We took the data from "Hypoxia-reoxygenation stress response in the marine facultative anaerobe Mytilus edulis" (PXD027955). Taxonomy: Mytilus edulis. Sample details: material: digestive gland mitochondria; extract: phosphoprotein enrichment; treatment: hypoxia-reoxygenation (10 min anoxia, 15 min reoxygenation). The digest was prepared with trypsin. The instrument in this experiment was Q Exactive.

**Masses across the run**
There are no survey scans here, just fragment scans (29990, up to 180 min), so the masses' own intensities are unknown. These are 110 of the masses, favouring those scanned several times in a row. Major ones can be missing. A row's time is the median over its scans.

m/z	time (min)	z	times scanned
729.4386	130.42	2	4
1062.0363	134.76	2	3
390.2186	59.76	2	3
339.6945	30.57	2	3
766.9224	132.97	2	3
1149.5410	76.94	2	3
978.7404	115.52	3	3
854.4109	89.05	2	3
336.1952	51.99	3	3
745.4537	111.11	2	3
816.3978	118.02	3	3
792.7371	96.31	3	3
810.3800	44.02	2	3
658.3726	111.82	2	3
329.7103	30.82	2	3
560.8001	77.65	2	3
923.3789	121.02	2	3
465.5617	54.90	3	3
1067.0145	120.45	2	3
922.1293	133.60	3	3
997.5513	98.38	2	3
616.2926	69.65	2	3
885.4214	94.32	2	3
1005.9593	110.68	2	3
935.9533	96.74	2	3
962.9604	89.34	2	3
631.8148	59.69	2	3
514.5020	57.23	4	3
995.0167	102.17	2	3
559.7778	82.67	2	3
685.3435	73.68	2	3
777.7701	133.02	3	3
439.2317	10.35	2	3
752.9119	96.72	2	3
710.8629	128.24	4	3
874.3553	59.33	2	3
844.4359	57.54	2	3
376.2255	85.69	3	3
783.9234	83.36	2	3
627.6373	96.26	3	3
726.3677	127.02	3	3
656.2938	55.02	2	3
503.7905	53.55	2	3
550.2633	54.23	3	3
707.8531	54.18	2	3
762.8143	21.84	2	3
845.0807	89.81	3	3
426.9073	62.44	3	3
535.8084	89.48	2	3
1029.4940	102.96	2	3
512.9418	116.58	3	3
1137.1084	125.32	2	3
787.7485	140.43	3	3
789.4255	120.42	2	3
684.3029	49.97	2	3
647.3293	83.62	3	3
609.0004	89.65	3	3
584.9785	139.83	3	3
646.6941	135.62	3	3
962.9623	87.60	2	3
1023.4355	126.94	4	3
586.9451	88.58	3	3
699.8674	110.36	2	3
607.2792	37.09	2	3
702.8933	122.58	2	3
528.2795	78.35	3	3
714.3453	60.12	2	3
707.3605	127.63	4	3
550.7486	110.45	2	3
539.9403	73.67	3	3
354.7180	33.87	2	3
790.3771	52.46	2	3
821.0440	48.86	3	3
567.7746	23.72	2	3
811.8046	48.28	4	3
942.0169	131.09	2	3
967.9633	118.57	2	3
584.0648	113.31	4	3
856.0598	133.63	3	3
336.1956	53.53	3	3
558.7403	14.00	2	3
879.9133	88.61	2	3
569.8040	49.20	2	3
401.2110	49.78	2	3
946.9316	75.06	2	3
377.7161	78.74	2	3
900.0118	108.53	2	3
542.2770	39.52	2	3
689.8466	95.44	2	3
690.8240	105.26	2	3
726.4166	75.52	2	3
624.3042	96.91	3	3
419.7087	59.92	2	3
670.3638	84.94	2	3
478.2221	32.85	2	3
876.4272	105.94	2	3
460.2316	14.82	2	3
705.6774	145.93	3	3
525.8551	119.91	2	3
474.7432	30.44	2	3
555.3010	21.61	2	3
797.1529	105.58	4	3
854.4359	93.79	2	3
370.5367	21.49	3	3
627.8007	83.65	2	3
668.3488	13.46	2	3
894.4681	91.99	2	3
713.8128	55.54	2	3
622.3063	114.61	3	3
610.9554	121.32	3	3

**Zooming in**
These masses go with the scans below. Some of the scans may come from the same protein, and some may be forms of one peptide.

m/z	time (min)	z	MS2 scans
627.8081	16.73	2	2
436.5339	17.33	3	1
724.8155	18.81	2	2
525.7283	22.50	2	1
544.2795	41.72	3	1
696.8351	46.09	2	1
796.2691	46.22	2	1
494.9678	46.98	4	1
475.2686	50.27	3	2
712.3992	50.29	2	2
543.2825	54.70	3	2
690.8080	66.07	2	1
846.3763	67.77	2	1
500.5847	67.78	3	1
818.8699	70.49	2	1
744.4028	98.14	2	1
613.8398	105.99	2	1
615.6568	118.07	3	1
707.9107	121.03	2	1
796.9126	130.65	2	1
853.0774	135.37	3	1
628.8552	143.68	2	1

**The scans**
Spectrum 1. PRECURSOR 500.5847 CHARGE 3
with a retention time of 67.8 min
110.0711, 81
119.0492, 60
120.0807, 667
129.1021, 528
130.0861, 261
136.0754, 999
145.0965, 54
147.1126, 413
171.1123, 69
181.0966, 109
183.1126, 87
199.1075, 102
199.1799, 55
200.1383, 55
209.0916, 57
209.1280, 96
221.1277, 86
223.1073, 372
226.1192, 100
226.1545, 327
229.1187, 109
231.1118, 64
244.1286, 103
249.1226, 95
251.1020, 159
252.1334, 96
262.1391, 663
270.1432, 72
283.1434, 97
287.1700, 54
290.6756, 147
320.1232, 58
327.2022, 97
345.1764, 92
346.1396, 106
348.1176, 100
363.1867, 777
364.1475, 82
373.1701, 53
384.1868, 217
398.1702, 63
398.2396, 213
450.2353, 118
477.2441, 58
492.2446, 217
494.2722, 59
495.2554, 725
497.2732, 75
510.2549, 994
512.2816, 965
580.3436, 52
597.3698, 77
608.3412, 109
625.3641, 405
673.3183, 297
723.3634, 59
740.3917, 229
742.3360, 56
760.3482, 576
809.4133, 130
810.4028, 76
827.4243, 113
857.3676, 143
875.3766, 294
Labelled peaks:
- y1, 147.1126
- y2, 262.1391
- y3, 363.1867
- y4, 510.2549
- y5, 673.3183
- y6, 760.3482
- y7, 875.3766
- b2, 226.1545
- b3, 327.2022
- b4, 398.2396
- b5, 512.2816
- b6, 625.3641
- b7, 740.3917
- b8, 827.4243
- y1-H2O, 129.1021
- y1-NH3, 130.0861
- y2-H2O, 244.1286
- y3-H2O, 345.1764
- y4-H2O, 492.2446
- y6-H2O, 742.3360
- y7-H2O, 857.3676
- b2-NH3, 209.1280
- b5-H2O, 494.2722
- b5-NH3, 495.2554
- b6-NH3, 608.3412
- b7-NH3, 723.3634
- b8-H2O, 809.4133
- b8-NH3, 810.4028
- a6, 597.3698
- PT-CO internal, 171.1123
- PT-H2O internal, 181.0966
- PT internal, 199.1075
- FT-CO internal, 221.1277
- SY-CO internal, 223.1073
- LD internal, 229.1187
- FT-H2O internal, 231.1118
- FT internal, 249.1226
- SY internal, 251.1020
- PTA-H2O internal, 252.1334
- PTA internal, 270.1432
- FTD-H2O internal, 346.1396
- FTD internal, 364.1475
- PTAN internal, 384.1868
- SYF internal, 398.1702
- PTANL internal, 497.2732
- F immonium, 120.0807
- Y immonium, 136.0754
Likeliest peptide: KPTANLDSYFTDK (very strong, 99%)
From: CANX (MEDL_52461, A0A8S3U3S3)

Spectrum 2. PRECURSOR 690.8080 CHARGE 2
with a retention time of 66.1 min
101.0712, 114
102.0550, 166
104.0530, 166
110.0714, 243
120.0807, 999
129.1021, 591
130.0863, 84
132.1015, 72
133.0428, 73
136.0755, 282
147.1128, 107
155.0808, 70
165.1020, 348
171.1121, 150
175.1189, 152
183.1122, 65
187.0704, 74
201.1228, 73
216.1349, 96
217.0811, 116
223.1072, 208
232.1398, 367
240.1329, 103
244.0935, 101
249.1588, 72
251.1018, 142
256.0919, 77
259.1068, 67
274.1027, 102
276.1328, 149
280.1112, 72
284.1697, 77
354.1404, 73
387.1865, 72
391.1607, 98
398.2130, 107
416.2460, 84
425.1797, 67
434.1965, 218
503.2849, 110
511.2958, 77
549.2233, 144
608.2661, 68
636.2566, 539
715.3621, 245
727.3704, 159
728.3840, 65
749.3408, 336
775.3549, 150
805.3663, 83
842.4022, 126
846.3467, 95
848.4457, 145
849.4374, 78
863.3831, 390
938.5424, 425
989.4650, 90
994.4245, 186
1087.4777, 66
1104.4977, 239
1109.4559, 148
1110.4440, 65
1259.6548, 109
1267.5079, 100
Labelled peaks:
- y1, 175.1189
- y2, 232.1398
- y4, 434.1965
- y5, 549.2233
- y6, 636.2566
- y7, 749.3408
- y8, 863.3831
- y9, 994.4245
- y10, 1109.4559
- y12, 1267.5079
- b2, 171.1121
- b4, 387.1865
- GTD-H2O internal, 256.0919
- GTD internal, 274.1027
- M immonium, 104.0530
Likeliest peptide: LGTDMNLSDSDGR (very strong, 99%)
From: Uncharacterized protein (MEDL_69058, A0A8S3VLH6)

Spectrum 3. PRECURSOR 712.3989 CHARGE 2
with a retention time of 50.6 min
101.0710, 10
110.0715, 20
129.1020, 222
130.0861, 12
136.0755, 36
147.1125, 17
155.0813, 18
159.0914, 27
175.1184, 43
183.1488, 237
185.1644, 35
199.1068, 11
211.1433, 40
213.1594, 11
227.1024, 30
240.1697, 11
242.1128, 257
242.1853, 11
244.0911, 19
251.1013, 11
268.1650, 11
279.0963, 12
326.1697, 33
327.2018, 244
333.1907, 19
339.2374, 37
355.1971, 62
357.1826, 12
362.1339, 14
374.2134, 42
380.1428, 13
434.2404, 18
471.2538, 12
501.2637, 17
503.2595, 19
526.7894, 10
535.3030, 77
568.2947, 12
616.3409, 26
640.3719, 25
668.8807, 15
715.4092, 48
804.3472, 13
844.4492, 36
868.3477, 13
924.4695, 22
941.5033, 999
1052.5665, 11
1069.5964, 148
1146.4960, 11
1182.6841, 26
Labelled peaks:
- y1, 175.1184
- y3, 374.2134
- y4, 503.2595
- y5, 616.3409
- y6, 715.4092
- y7, 844.4492
- y8, 941.5033
- y8++, 471.2538
- y9, 1069.5964
- y9++, 535.3030
- y10, 1182.6841
- y11++, 640.3719
- y12++, 668.8807
- b3, 242.1128
- b4, 355.1971
- y8-NH3, 924.4695
- y9-NH3, 1052.5665
- y9-NH3++, 526.7894
- a4, 327.2018
- GP internal, 155.0813
- PI-CO internal, 183.1488
- VL-CO internal, 185.1644
- PE-CO internal, 199.1068
- PI internal, 211.1433
- VL internal, 213.1594
- PE internal, 227.1024
- IK internal, 242.1853
- GPI internal, 268.1650
- PEV internal, 326.1697
- PIK internal, 339.2374
- PEVLE internal, 568.2947
- Q immonium, 101.0710
Likeliest peptide: SGPIKPEVLEAQR (very strong, 99%)
From: CANX (MEDL_52461, A0A8S3U3S3)

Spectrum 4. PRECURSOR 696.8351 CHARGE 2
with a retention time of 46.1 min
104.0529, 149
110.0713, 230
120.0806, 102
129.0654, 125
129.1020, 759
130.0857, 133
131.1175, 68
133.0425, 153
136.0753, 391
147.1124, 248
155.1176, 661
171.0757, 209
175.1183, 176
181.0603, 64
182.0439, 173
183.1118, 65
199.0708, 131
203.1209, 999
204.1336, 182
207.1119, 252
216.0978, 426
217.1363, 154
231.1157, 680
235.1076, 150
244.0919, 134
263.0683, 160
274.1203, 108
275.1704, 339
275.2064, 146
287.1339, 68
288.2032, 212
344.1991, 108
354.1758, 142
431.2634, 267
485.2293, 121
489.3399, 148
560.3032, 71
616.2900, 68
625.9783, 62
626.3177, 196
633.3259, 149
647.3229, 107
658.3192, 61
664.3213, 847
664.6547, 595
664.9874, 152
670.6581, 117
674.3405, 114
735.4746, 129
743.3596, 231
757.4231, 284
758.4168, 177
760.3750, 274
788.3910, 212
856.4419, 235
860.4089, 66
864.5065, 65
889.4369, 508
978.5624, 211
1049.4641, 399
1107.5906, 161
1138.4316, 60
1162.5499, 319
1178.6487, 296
Labelled peaks:
- y1, 147.1124
- y2, 204.1336
- y3, 275.1704
- y5, 431.2634
- y6, 560.3032
- y7, 674.3405
- y8, 788.3910
- y9, 889.4369
- y10, 1049.4641
- y11, 1162.5499
- b2, 231.1157
- b3, 344.1991
- y1-H2O, 129.1020
- y1-NH3, 130.0857
- a2, 203.1209
- M immonium, 104.0529
- C(cam) immonium, 133.0425
Likeliest peptide: VMLC[+57.0215]TNNEGVAGK (very strong, 99%)
From: Solute carrier family 12 member 9 (MEDL_60315, A0A8S3UWA3)
Further peaks fit a co-eluting peptide: TNAENEFVTIKK, charge 2, m/z 697.37; its peaks: b2 216.0978, y2 275.2064, b3 287.1339, y4 489.3399, y6 735.4746, y8 978.5624

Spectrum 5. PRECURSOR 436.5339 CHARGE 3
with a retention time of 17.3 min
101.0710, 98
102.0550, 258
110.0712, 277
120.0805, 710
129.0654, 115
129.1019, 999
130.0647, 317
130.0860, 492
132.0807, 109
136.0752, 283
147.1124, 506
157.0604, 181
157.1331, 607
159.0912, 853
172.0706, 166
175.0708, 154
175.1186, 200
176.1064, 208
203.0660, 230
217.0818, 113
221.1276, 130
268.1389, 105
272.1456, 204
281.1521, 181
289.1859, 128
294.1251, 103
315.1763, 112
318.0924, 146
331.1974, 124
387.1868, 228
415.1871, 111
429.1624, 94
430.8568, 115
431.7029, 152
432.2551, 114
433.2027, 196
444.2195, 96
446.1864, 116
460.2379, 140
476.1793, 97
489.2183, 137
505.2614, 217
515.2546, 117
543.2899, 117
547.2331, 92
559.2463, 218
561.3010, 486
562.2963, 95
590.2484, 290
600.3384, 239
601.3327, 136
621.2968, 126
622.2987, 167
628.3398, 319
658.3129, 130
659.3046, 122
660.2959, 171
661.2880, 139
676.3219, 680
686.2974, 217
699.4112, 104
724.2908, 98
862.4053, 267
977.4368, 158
Labelled peaks:
- y1, 147.1124
- y3, 432.2551
- y4, 561.3010
- y4++, 281.1521
- y5, 676.3219
- y6, 862.4053
- y6++, 431.7029
- y7, 977.4368
- y7++, 489.2183
- y9++, 590.2484
- b4, 446.1864
- y1-H2O, 129.1019
- y1-NH3, 130.0860
- y4-H2O, 543.2899
- y4-H2O++, 272.1456
- y5-H2O, 658.3129
- y5-NH3, 659.3046
- b4-NH3, 429.1624
- parent-NH3+++, 430.8568
- SDD internal, 318.0924
- E immonium, 102.0550
- W immonium, 159.0912
Likeliest peptide: KSDDWDEREK (very strong, 99%)
From: CANX (MEDL_52461, A0A8S3U3S3)

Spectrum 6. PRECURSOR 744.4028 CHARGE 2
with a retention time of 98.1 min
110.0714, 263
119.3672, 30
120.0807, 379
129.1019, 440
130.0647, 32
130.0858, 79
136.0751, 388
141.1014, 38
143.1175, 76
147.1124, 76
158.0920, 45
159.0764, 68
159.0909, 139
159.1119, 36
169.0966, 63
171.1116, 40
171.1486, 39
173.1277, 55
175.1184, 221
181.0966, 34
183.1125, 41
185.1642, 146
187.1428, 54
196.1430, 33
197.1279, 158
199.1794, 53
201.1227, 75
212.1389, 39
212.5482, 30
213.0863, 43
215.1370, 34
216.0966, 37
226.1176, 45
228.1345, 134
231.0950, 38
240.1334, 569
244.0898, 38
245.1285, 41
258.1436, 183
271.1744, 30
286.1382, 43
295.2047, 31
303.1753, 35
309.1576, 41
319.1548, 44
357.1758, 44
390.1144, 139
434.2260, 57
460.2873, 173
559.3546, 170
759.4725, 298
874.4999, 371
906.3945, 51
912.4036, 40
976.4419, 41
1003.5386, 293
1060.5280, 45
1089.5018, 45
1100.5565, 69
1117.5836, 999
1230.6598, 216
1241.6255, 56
Labelled peaks:
- y1, 175.1184
- y4, 460.2873
- y5, 559.3546
- y7, 759.4725
- y8, 874.4999
- y9, 1003.5386
- y10, 1117.5836
- y11, 1230.6598
- b2, 159.0764
- b3, 258.1436
- y1-NH3, 158.0920
- y2-NH3, 271.1744
- y10-NH3, 1100.5565
- b3-H2O, 240.1334
- TV-CO internal, 173.1277
- TV-H2O internal, 183.1125
- TV internal, 201.1227
- IN internal, 228.1345
- INE internal, 357.1758
Likeliest peptide: GTVINEDSLVTALR (strong, 90%)
From: D-isomer specific 2-hydroxyacid dehydrogenase NAD-binding domain-containing protein (MEDL_66808, A0A8S3VJZ0)

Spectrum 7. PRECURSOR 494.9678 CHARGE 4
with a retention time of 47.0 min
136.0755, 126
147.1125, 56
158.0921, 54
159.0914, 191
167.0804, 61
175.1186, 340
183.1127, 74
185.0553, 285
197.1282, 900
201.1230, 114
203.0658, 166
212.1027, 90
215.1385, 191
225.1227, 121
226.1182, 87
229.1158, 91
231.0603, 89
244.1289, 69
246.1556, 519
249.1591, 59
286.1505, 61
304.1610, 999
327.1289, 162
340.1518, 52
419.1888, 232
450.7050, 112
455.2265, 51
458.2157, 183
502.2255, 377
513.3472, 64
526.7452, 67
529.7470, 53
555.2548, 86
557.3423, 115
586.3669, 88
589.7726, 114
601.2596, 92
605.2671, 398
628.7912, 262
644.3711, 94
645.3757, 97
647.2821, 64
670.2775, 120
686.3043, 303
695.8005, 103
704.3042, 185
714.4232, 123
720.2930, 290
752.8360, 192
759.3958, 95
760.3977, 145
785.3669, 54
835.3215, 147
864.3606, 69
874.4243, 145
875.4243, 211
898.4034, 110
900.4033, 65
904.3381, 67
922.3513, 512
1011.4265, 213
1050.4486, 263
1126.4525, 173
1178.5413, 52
Labelled peaks:
- y1, 175.1186
- y2, 304.1610
- y3, 419.1888
- y4, 605.2671
- y5, 720.2930
- y6, 835.3215
- y7, 922.3513
- y8, 1050.4486
- y9, 1178.5413
- y9++, 589.7726
- y10++, 647.2821
- y11++, 704.3042
- y12++, 752.8360
- y12+++, 502.2255
- y1-NH3, 158.0921
- y2-H2O, 286.1505
- y7-H2O, 904.3381
- y11-NH3++, 695.8005
- b2-H2O, 225.1227
- b3-H2O, 340.1518
- a2, 215.1385
- SD-H2O internal, 185.0553
- ID-CO internal, 201.1230
- SD internal, 203.0658
- PN internal, 212.1027
- ID internal, 229.1158
- DD internal, 231.0603
- DK internal, 244.1289
- DPN internal, 327.1289
- PNDK internal, 455.2265
- W immonium, 159.0914
Likeliest peptide: EIDDPNDKKSDDWDER (very strong, 99%)
From: CANX (MEDL_52461, A0A8S3U3S3)

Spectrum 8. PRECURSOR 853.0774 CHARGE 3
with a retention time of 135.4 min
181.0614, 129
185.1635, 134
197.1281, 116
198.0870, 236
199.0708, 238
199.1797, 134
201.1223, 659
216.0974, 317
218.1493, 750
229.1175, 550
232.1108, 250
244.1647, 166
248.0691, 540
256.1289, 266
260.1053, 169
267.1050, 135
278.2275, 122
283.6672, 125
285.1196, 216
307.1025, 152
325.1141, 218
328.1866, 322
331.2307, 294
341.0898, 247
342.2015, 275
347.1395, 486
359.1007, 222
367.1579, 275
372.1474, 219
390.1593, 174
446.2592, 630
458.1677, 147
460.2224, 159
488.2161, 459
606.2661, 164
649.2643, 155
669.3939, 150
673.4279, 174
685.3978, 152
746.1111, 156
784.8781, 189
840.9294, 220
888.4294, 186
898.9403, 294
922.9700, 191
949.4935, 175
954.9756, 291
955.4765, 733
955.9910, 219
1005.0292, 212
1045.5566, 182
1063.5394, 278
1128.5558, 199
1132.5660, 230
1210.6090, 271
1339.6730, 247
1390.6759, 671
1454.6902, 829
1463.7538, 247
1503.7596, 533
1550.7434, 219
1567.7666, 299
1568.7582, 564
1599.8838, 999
Labelled peaks: nothing assigned
Likeliest peptide: no confident match

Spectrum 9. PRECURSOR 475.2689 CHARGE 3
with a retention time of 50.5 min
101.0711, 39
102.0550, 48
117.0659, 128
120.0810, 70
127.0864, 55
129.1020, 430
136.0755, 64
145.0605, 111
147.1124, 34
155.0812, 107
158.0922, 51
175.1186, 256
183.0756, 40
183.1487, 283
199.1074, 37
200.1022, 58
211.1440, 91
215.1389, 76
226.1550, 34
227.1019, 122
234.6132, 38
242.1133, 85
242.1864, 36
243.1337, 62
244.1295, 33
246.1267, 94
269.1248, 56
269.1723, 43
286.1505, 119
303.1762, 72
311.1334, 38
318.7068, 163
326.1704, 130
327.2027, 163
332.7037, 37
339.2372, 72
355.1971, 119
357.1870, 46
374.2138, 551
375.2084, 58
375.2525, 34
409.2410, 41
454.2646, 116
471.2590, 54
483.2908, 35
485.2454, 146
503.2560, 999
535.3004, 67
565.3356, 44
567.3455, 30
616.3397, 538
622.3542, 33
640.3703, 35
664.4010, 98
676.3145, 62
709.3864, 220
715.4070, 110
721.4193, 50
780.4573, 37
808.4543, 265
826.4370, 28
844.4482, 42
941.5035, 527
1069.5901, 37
The same neutral mass as scan 3, in a different charge state and at about the same time. Shared peaks include that scan's y5, y6, y7, y8, y8++, y9, y9++ and y11++.
Labelled peaks:
- y1, 175.1186
- y2, 303.1762
- y3, 374.2138
- y4, 503.2560
- y5, 616.3397
- y6, 715.4070
- y7, 844.4482
- y8, 941.5035
- y8++, 471.2590
- y9, 1069.5901
- y9++, 535.3004
- y11++, 640.3703
- b2, 145.0605
- b3, 242.1133
- b4, 355.1971
- b5, 483.2908
- b7, 709.3864
- b8, 808.4543
- y1-NH3, 158.0922
- y2-NH3, 286.1505
- y3-NH3, 357.1870
- y4-H2O, 485.2454
- y7-H2O, 826.4370
- a2, 117.0659
- a4, 327.2027
- a8, 780.4573
- GP-CO internal, 127.0864
- GP internal, 155.0812
- PI-CO internal, 183.1487
- PE-CO internal, 199.1074
- AQ internal, 200.1022
- PI internal, 211.1440
- LE-CO internal, 215.1389
- KP internal, 226.1550
- PE internal, 227.1019
- IK internal, 242.1864
- LE internal, 243.1337
- PEV internal, 326.1704
- PIK internal, 339.2372
- KPEV internal, 454.2646
- PIKPE internal, 565.3356
- PIKPEV internal, 664.4010
- Q immonium, 101.0711
- E immonium, 102.0550
Likeliest peptide: SGPIKPEVLEAQR (very strong, 99%)
From: CANX (MEDL_52461, A0A8S3U3S3)

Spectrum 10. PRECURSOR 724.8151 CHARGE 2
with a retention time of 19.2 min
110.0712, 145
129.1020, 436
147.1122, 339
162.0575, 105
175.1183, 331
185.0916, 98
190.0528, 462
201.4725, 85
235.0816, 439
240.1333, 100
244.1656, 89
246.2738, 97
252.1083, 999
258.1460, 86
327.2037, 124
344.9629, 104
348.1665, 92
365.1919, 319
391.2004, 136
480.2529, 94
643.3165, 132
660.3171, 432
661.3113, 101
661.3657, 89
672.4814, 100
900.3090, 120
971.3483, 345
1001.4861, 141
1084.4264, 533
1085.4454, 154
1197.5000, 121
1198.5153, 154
Labelled peaks:
- y1, 147.1122
- y8, 900.3090
- y9, 971.3483
- y10, 1084.4264
- y11, 1197.5000
- b2, 252.1083
- b3, 365.1919
- y1-H2O, 129.1020
- b2-NH3, 235.0816
- b3-NH3, 348.1665
- H immonium, 110.0712
Likeliest peptide: NHILASC[+57.0215]C[+57.0215]SDSGK (strong, 90%)
From: tRNA (guanine-N(7)-)-methyltransferase non-catalytic subunit (MEDL_31796, A0A8S3SGN4)

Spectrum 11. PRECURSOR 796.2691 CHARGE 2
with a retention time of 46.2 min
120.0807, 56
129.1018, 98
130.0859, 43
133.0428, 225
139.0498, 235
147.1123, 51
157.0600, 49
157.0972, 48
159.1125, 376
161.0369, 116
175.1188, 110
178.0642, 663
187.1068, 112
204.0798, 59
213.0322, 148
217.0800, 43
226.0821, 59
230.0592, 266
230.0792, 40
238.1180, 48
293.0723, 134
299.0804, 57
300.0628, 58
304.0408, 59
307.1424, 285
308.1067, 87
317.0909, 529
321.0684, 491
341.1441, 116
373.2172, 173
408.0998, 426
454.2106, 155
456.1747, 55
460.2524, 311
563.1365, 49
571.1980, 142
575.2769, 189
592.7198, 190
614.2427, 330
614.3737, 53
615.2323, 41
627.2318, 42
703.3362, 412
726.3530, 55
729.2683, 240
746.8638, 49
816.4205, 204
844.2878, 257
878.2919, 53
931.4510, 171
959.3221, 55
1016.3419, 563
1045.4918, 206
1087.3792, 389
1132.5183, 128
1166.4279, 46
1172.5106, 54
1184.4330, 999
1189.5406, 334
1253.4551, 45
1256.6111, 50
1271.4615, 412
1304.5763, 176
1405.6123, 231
Labelled peaks:
- y1, 147.1123
- y2, 307.1424
- y3, 454.2106
- y4, 614.2427
- y5, 729.2683
- y6, 844.2878
- y7, 959.3221
- y8, 1016.3419
- y9, 1087.3792
- y10, 1184.4330
- y10++, 592.7198
- y11, 1271.4615
- b2, 321.0684
- b3, 408.0998
- y1-H2O, 129.1018
- y1-NH3, 130.0859
- y10-H2O, 1166.4279
- y11-H2O, 1253.4551
- y11-H2O++, 627.2318
- a1, 133.0428
- a2, 293.0723
- C[+57.0215]F internal, 308.1067
- PAGD internal, 341.1441
- PAGDD internal, 456.1747
- PAGDDD internal, 571.1980
- F immonium, 120.0807
Likeliest peptide: C[+57.0215]C[+57.0215]SPAGDDDC[+57.0215]FC[+57.0215]K (very strong, 99%)
From: Uncharacterized protein (MEDL_69058, A0A8S3VLH6)

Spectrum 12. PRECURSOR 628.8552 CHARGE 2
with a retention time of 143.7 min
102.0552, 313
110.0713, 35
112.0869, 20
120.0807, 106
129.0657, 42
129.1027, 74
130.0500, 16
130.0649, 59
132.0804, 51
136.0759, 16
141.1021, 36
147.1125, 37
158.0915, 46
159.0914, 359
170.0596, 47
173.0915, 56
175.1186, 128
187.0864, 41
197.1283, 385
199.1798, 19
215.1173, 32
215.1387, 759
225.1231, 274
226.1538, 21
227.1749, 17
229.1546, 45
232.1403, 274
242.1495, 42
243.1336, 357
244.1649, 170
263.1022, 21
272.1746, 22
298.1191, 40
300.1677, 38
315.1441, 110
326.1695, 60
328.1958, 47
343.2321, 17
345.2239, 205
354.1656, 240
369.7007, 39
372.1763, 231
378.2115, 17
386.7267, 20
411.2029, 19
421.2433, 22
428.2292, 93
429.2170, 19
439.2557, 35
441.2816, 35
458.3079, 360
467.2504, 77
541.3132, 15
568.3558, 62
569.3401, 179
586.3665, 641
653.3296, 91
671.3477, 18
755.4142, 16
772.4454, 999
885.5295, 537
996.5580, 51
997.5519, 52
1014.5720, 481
Labelled peaks:
- y1, 175.1186
- y2, 232.1403
- y3, 345.2239
- y4, 458.3079
- y5, 586.3665
- y6, 772.4454
- y6++, 386.7267
- y7, 885.5295
- y8, 1014.5720
- b2, 243.1336
- b3, 372.1763
- y1-NH3, 158.0915
- y3-NH3, 328.1958
- y4-NH3, 441.2816
- y5-NH3, 569.3401
- y6-NH3, 755.4142
- y6-NH3++, 378.2115
- y8-H2O, 996.5580
- y8-NH3, 997.5519
- b2-H2O, 225.1231
- b3-H2O, 354.1656
- b4-H2O, 467.2504
- b5-H2O, 653.3296
- a1, 102.0552
- a2, 215.1387
- LL-CO internal, 199.1798
- LL internal, 227.1749
- QL internal, 242.1495
- LW-CO internal, 272.1746
- LW internal, 300.1677
- WQ internal, 315.1441
- LWQ internal, 428.2292
- LWQL internal, 541.3132
- R-NH3 immonium, 112.0869
- W immonium, 159.0914
Likeliest peptide: ELELWQLLGR (very strong, 99%)
From: EPS8 (MEDL_2286, A0A8S3PSI6)

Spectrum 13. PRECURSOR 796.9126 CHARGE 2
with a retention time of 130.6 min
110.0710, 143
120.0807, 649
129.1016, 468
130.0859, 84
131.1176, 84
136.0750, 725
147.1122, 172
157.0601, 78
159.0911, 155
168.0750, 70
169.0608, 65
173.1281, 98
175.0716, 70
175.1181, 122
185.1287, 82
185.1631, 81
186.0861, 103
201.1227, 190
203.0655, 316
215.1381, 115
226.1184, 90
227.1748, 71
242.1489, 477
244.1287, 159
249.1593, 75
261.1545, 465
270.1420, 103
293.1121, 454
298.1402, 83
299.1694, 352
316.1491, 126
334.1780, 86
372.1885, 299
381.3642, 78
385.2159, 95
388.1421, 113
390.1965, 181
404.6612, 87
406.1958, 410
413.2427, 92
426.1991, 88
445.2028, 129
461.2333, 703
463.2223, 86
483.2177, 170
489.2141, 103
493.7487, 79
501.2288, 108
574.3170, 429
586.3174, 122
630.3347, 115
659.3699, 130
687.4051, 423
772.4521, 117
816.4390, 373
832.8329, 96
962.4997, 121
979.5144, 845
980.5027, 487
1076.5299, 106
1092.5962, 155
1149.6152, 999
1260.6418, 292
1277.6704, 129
Labelled peaks:
- y1, 147.1122
- y2, 261.1545
- y3, 390.1965
- y4, 461.2333
- y5, 574.3170
- y6, 687.4051
- y7, 816.4390
- y8, 979.5144
- y9, 1092.5962
- y10, 1149.6152
- y11, 1277.6704
- b2, 203.0655
- b3, 316.1491
- b5, 501.2288
- y1-H2O, 129.1016
- y1-NH3, 130.0859
- y2-NH3, 244.1287
- y3-H2O, 372.1885
- y11-NH3, 1260.6418
- y11-H2O++, 630.3347
- b3-H2O, 298.1402
- b4-H2O, 426.1991
- b5-H2O, 483.2177
- a2, 175.0716
- LA internal, 185.1287
- QG internal, 186.0861
- LL internal, 227.1748
- IQ internal, 242.1489
- YE internal, 293.1121
- IQG internal, 299.1694
- LYE internal, 406.1958
- Y immonium, 136.0750
Likeliest peptide: SDIQGLYELLAENK (very strong, 99%)
From: N-acetyltransferase domain-containing protein (MEDL_9065, A0A8S3QDC0)

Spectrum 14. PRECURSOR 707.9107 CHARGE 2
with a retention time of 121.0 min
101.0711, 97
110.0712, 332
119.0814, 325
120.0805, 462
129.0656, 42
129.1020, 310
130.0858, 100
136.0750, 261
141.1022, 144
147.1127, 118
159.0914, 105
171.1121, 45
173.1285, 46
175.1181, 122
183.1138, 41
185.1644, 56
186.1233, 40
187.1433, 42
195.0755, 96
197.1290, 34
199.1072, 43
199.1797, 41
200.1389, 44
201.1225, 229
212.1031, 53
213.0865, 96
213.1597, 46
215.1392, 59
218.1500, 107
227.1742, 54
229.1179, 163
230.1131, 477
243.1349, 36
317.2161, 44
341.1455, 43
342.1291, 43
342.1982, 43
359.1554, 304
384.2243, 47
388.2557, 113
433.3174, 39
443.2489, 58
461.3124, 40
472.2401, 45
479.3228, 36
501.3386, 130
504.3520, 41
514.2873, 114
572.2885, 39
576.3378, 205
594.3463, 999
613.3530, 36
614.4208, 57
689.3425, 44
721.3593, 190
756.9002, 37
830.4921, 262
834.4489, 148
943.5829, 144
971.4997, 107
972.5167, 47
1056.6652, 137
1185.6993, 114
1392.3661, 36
Labelled peaks:
- y1, 147.1127
- y2, 218.1500
- y3, 317.2161
- y4, 388.2557
- y5, 501.3386
- y6, 614.4208
- y8, 830.4921
- y9, 943.5829
- y10, 1056.6652
- y11, 1185.6993
- b2, 230.1131
- b3, 359.1554
- b4, 472.2401
- y1-H2O, 129.1020
- y1-NH3, 130.0858
- y2-H2O, 200.1389
- y2-NH3, 201.1225
- b2-H2O, 212.1031
- b2-NH3, 213.0865
- b3-H2O, 341.1455
- b3-NH3, 342.1291
- LLTD internal, 443.2489
- Q immonium, 101.0711
Likeliest peptide: TQELLTDIIAVAK (very strong, 99%)
From: Transmembrane protein 98 (MEDL_19122, A0A8S3RD38)

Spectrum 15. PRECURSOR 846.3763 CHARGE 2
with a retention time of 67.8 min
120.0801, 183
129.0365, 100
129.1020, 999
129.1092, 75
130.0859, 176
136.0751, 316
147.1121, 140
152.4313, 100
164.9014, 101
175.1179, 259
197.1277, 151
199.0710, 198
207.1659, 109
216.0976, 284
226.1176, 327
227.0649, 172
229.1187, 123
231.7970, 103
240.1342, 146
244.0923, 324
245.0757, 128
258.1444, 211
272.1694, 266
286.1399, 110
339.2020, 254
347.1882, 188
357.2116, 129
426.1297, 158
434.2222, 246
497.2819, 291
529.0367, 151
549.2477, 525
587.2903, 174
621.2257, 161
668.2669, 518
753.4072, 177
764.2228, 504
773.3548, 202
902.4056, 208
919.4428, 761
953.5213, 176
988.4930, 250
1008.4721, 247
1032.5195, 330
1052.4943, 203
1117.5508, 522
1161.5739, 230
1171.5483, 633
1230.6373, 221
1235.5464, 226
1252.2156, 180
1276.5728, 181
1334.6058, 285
Labelled peaks:
- y1, 147.1121
- y3, 347.1882
- y4, 434.2222
- y5, 549.2477
- y8, 919.4428
- y9, 1032.5195
- y10, 1161.5739
- y11, 1276.5728
- b2, 244.0923
- y1-H2O, 129.1020
- y1-NH3, 130.0859
- y2-H2O, 258.1444
- y7-NH3, 773.3548
- y8-NH3, 902.4056
- b2-NH3, 227.0649
- a2, 216.0976
Likeliest peptide: NENGDEIEQLDSAEK as its M+1 isotope (very strong, 98%)
From: Profilin (MEDL_34394, A0A8S3SJR8)

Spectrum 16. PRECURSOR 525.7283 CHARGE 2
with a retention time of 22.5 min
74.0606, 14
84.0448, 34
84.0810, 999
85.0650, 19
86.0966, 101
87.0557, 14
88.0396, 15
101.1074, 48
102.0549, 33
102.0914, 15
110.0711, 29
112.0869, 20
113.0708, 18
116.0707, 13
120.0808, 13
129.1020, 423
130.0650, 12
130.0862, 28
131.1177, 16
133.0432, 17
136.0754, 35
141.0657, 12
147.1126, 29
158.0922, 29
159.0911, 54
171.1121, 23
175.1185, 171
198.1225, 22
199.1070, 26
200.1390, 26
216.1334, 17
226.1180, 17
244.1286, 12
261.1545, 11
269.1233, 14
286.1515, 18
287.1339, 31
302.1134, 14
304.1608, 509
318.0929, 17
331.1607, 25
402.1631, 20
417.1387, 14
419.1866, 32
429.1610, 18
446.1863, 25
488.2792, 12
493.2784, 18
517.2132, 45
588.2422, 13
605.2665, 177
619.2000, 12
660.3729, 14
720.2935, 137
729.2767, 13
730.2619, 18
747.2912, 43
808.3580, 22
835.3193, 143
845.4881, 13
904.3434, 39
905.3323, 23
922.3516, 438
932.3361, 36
Against scan 5, the neutral mass is about 257.14 Da lighter. The peaks in common include that scan's b4. Shifted by that mass: that scan's y3 to 175.1185 (y1 here), y4 to 304.1608 (y2 here), y5 to 419.1866 (y3 here), y6 to 605.2665 (y4 here), y7 to 720.2935 (y5 here).
Labelled peaks:
- y1, 175.1185
- y2, 304.1608
- y3, 419.1866
- y4, 605.2665
- y5, 720.2935
- y6, 835.3193
- y7, 922.3516
- b2, 216.1334
- b3, 331.1607
- b4, 446.1863
- b6, 747.2912
- y1-NH3, 158.0922
- y2-H2O, 286.1515
- y2-NH3, 287.1339
- y3-NH3, 402.1631
- y4-NH3, 588.2422
- y7-H2O, 904.3434
- y7-NH3, 905.3323
- b2-H2O, 198.1225
- b2-NH3, 199.1070
- b4-NH3, 429.1610
- b6-H2O, 729.2767
- b6-NH3, 730.2619
- a1, 101.1074
- parent-NH3++, 517.2132
- DW internal, 302.1134
- SDD internal, 318.0929
- DDW internal, 417.1387
- E-H2O immonium, 84.0448
- K-NH3 immonium, 84.0810
- D immonium, 88.0396
- E immonium, 102.0549
- R-NH3 immonium, 112.0869
- W immonium, 159.0911
Likeliest peptide: KSDDWDER (very strong, 99%)
From: CANX (MEDL_52461, A0A8S3U3S3)

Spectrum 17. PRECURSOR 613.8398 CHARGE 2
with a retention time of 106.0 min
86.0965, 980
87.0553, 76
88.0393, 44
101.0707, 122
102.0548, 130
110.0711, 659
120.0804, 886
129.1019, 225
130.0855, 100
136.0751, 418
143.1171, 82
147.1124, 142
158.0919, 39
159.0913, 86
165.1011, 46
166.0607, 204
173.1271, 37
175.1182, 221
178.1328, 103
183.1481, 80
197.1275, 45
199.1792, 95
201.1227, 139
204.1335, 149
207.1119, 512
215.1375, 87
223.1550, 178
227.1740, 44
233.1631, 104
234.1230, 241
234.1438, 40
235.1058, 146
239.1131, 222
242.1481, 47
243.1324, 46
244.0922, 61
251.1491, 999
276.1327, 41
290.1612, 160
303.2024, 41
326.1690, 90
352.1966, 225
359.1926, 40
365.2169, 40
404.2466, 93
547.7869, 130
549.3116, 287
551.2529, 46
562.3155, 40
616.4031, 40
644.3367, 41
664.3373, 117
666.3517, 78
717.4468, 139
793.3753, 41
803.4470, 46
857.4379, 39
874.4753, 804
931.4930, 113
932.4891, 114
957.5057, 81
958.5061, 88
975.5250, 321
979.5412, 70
Labelled peaks:
- y1, 147.1124
- y2, 204.1335
- y3, 303.2024
- y4, 404.2466
- y6, 616.4031
- y7, 717.4468
- b2, 235.1058
- y1-H2O, 129.1019
- y1-NH3, 130.0855
- a2, 207.1119
- L/I immonium, 86.0965
- Q immonium, 101.0707
- F immonium, 120.0804
Likeliest peptide: SFFQTLVTVGK (strong, 90%)
From: SLC25A33_36 (MEDL_47110, A0A8S3TXB3)
Further peaks fit a co-eluting peptide: LHTPLDFLNR, charge 2, m/z 613.34; its peaks: y1 175.1182, b2 251.1491, b3 352.1966, y4 549.3116, y5 664.3373, y7 874.4753, y8 975.5250

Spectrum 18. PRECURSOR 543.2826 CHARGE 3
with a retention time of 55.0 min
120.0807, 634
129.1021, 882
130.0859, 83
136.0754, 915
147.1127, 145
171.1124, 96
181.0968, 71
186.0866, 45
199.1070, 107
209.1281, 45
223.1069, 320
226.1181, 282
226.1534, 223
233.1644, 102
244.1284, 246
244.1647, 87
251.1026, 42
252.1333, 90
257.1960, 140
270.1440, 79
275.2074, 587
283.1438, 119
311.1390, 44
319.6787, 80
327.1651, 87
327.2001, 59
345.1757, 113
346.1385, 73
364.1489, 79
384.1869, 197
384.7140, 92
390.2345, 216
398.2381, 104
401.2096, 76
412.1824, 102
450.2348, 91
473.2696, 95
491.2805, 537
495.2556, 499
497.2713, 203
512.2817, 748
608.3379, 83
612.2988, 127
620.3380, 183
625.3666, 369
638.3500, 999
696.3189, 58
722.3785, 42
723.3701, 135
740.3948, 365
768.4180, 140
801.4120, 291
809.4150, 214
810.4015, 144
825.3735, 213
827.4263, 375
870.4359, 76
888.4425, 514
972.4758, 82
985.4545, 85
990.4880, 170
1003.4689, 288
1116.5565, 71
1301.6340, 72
Compared with scan 1, this peptide measures about 128.09 Da heavier. Recurring here: scan 1's b2, b3, b4, b5, b6, b7, b8 and y1. Shifted by that mass: that scan's y2 to 390.2345 (y3 here), y3 to 491.2805 (y4 here), y4 to 638.3500 (y5 here), y5 to 801.4120 (y6 here), y6 to 888.4425 (y7 here).
Labelled peaks:
- y1, 147.1127
- y2, 275.2074
- y3, 390.2345
- y4, 491.2805
- y5, 638.3500
- y5++, 319.6787
- y6, 801.4120
- y6++, 401.2096
- y7, 888.4425
- y8, 1003.4689
- y9, 1116.5565
- y11, 1301.6340
- b2, 226.1534
- b3, 327.2001
- b4, 398.2381
- b5, 512.2817
- b6, 625.3666
- b7, 740.3948
- b8, 827.4263
- b9, 990.4880
- y1-H2O, 129.1021
- y1-NH3, 130.0859
- y2-H2O, 257.1960
- y4-H2O, 473.2696
- y5-H2O, 620.3380
- y7-H2O, 870.4359
- y8-H2O, 985.4545
- b2-NH3, 209.1281
- b5-NH3, 495.2556
- b6-NH3, 608.3379
- b7-H2O, 722.3785
- b7-NH3, 723.3701
- b8-H2O, 809.4150
- b8-NH3, 810.4015
- b9-H2O, 972.4758
- PT-CO internal, 171.1124
- PT-H2O internal, 181.0968
- AN internal, 186.0866
- PT internal, 199.1070
- SY-CO internal, 223.1069
- DK internal, 244.1284
- SY internal, 251.1026
- PTA-H2O internal, 252.1333
- PTA internal, 270.1440
- YF-CO internal, 283.1438
- YF internal, 311.1390
- TDK-H2O internal, 327.1651
- TDK internal, 345.1757
- FTD-H2O internal, 346.1385
- FTD internal, 364.1489
- PTAN internal, 384.1869
- PTANL internal, 497.2713
- PTANLD internal, 612.2988
- F immonium, 120.0807
- Y immonium, 136.0754
Likeliest peptide: KPTANLDSYFTDKK (very strong, 99%)
From: CANX (MEDL_52461, A0A8S3U3S3)

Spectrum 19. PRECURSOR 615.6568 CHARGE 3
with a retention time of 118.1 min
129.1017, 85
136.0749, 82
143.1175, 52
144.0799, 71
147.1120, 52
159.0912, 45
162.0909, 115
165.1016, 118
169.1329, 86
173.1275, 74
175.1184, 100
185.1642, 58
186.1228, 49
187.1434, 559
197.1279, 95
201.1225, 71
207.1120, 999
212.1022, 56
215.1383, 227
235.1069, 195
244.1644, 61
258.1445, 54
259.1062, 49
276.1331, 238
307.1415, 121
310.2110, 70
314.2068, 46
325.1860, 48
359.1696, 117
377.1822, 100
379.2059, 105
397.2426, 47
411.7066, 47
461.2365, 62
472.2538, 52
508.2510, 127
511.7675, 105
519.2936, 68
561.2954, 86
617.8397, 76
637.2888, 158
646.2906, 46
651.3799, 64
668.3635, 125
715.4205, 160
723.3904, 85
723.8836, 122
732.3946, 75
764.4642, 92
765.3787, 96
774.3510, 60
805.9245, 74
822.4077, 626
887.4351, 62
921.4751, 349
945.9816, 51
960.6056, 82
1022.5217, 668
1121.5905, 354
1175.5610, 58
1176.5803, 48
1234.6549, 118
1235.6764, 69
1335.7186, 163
Compared with scan 17, this peptide measures about 618.28 Da heavier. Recurring here: that scan's b2. Moved by the same mass: that scan's y1 to 765.3787 (y6 here), y2 to 822.4077 (y7 here), y3 to 921.4751 (y8 here), y4 to 1022.5217 (y9 here), y7 to 1335.7186 (y12 here).
Labelled peaks:
- y1, 175.1184
- y3, 379.2059
- y4, 508.2510
- y5, 637.2888
- y6, 765.3787
- y7, 822.4077
- y7++, 411.7066
- y8, 921.4751
- y8++, 461.2365
- y9, 1022.5217
- y9++, 511.7675
- y10, 1121.5905
- y10++, 561.2954
- y11++, 617.8397
- y12, 1335.7186
- y12++, 668.3635
- y13++, 732.3946
- y14++, 805.9245
- b2, 235.1069
- y13-H2O++, 723.3904
- y13-NH3++, 723.8836
- a2, 207.1120
- VT-CO internal, 173.1275
- GK internal, 186.1228
- TL-CO internal, 187.1434
- TL-H2O internal, 197.1279
- VT internal, 201.1225
- TL internal, 215.1383
- KE internal, 258.1445
- FQ internal, 276.1331
- TLV internal, 314.2068
- FQT-H2O internal, 359.1696
- FQT internal, 377.1822
Likeliest peptide: SFFQTLVTVGKEEGFR (very strong, 99%)
From: SLC25A33_36 (MEDL_47110, A0A8S3TXB3)
Further peaks fit a co-eluting peptide: NYRPDQLPVLYIISR, charge 3, m/z 616.35; its peaks: b5 646.2906, y5 651.3799, y6 764.4642, b6 774.3510, b7 887.4351

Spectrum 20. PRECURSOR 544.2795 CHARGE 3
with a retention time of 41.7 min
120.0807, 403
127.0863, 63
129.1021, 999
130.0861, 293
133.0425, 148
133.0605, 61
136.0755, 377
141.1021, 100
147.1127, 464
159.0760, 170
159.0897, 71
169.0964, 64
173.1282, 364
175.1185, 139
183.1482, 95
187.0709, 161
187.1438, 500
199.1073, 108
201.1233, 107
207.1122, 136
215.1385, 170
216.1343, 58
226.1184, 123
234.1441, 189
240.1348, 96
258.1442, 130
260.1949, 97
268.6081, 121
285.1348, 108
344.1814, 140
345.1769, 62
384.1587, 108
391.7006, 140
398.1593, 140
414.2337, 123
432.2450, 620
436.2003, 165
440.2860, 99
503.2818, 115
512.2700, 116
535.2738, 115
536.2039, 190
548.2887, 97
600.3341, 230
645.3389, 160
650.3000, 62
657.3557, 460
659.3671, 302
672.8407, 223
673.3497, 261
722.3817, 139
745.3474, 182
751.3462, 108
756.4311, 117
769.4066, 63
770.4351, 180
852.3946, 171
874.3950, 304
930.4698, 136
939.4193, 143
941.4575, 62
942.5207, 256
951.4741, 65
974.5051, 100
Labelled peaks:
- y1, 147.1127
- y6, 756.4311
- y7, 942.5207
- y11++, 672.8407
- y12++, 722.3817
- b2, 187.0709
- b8, 874.3950
- y1-H2O, 129.1021
- y1-NH3, 130.0861
- a2, 159.0760
- a3, 258.1442
- C(cam) immonium, 133.0425
- W immonium, 159.0897
Likeliest peptide: DAVGC[+57.0215]GKWERPQVK as its M+1 isotope (moderate, 75%)
From: CANX (MEDL_52461, A0A8S3U3S3), if the peptide is right

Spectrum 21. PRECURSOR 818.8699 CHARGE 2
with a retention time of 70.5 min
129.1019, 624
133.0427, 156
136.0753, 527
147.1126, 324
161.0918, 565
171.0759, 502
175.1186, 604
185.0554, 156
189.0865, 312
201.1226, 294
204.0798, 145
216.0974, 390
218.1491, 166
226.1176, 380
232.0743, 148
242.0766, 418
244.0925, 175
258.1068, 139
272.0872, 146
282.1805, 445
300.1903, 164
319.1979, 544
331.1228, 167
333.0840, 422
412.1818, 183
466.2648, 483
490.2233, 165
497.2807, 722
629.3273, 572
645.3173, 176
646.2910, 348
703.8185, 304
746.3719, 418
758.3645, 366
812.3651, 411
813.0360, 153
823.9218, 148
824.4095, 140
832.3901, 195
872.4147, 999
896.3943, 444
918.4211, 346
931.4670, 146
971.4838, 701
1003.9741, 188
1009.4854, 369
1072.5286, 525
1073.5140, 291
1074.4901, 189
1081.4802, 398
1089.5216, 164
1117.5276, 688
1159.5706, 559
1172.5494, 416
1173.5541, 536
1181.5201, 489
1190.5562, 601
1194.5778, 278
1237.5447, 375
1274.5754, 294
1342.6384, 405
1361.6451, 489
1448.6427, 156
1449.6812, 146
Labelled peaks:
- y1, 175.1186
- y4, 490.2233
- y6, 746.3719
- y9, 1089.5216
- y10, 1190.5562
- b3, 333.0840
- y10-H2O, 1172.5494
- y12-H2O, 1342.6384
- C(cam) immonium, 133.0427
- y10-H2O M+1, 1173.5541
Likeliest peptide: DC[+57.0215]GLTDEVQKAEDR as its M+1 isotope (strong, 85%)
From: Uncharacterized protein (MEDL_69058, A0A8S3VLH6)

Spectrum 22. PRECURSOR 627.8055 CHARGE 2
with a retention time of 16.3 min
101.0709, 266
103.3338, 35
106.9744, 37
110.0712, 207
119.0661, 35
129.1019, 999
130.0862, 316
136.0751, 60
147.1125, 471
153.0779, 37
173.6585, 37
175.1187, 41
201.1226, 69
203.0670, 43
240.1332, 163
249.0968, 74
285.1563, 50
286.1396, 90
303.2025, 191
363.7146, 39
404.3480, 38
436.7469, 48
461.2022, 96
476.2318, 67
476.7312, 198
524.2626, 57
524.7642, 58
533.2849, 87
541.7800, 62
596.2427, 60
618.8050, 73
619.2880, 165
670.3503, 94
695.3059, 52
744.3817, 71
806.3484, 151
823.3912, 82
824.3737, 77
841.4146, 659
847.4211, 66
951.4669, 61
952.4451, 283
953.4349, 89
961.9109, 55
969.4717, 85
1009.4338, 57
Labelled peaks:
- y1, 147.1125
- y3, 303.2025
- y6, 670.3503
- y8, 841.4146
- y9, 969.4717
- y10++, 541.7800
- b3, 286.1396
- b10, 1009.4338
- y1-H2O, 129.1019
- y1-NH3, 130.0862
- y9-H2O, 951.4669
- y9-NH3, 952.4451
- y9-H2O++, 476.2318
- y9-NH3++, 476.7312
- b8-NH3, 806.3484
- parent-H2O++, 618.8050
- parent-NH3++, 619.2880
- Q immonium, 101.0709
- H immonium, 110.0712
Likeliest peptide: GDLQGNHTEGVK (very strong, 99%)
From: Profilin (MEDL_34394, A0A8S3SJR8)

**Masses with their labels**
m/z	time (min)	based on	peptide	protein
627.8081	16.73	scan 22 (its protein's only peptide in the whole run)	GDLQGNHTEGVK	Profilin (A0A8S3SJR8) (rests on one peptide)
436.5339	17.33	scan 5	KSDDWDEREK	CANX (A0A8S3U3S3)
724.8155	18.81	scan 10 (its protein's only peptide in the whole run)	NHILASC[+57.0215]C[+57.0215]SDSGK	tRNA (guanine-N(7)-)-methyltransferase non-catalytic subunit (A0A8S3SGN4) (rests on one peptide)
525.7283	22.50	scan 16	KSDDWDER	CANX (A0A8S3U3S3)
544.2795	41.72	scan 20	DAVGC[+57.0215]GKWERPQVK as its M+1 isotope (uncertain)	CANX (A0A8S3U3S3), if the peptide is right
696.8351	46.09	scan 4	VMLC[+57.0215]TNNEGVAGK	Solute carrier family 12 member 9 (A0A8S3UWA3)
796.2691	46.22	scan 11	C[+57.0215]C[+57.0215]SPAGDDDC[+57.0215]FC[+57.0215]K	Uncharacterized protein (A0A8S3VLH6)
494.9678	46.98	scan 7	EIDDPNDKKSDDWDER	CANX (A0A8S3U3S3)
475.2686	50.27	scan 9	SGPIKPEVLEAQR	CANX (A0A8S3U3S3)
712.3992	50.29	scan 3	SGPIKPEVLEAQR	CANX (A0A8S3U3S3)
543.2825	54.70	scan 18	KPTANLDSYFTDKK	CANX (A0A8S3U3S3)
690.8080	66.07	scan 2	LGTDMNLSDSDGR	Uncharacterized protein (A0A8S3VLH6)
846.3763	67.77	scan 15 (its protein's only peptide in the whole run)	NENGDEIEQLDSAEK as its M+1 isotope	Profilin (A0A8S3SJR8) (rests on one peptide)
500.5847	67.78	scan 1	KPTANLDSYFTDK	CANX (A0A8S3U3S3)
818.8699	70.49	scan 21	DC[+57.0215]GLTDEVQKAEDR as its M+1 isotope	Uncharacterized protein (A0A8S3VLH6)
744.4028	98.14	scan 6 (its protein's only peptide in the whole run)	GTVINEDSLVTALR	D-isomer specific 2-hydroxyacid dehydrogenase NAD-binding domain-containing protein (A0A8S3VJZ0) (rests on one peptide)
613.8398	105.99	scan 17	SFFQTLVTVGK	SLC25A33_36 (A0A8S3TXB3)
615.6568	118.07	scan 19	SFFQTLVTVGKEEGFR	SLC25A33_36 (A0A8S3TXB3)
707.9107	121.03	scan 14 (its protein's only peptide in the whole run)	TQELLTDIIAVAK	Transmembrane protein 98 (A0A8S3RD38) (rests on one peptide)
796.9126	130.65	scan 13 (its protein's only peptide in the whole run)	SDIQGLYELLAENK	N-acetyltransferase domain-containing protein (A0A8S3QDC0) (rests on one peptide)
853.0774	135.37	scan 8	unknown	-
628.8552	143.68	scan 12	ELELWQLLGR	EPS8 (A0A8S3PSI6)

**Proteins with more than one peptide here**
- Scans 1, 3, 5, 7, 9, 16 and 18: 6 peptides of CANX (MEDL_52461, A0A8S3U3S3). These scans cover residues 232-245, 286-303 and 514-526 of its 605 residues. Scan 20 may belong here too.
- Scans 2, 11 and 21: 3 peptides of Uncharacterized protein (MEDL_69058, A0A8S3VLH6). These scans cover residues 152-164, 495-507 and 637-650 of its 800 residues.
- Scans 15 and 22: 2 peptides of Profilin (MEDL_34394, A0A8S3SJR8). These scans cover residues 95-109 and 128-139 of its 153 residues.
- Scans 17 and 19: 2 peptides of SLC25A33_36 (MEDL_47110, A0A8S3TXB3). These scans cover residues 277-292 of its 335 residues.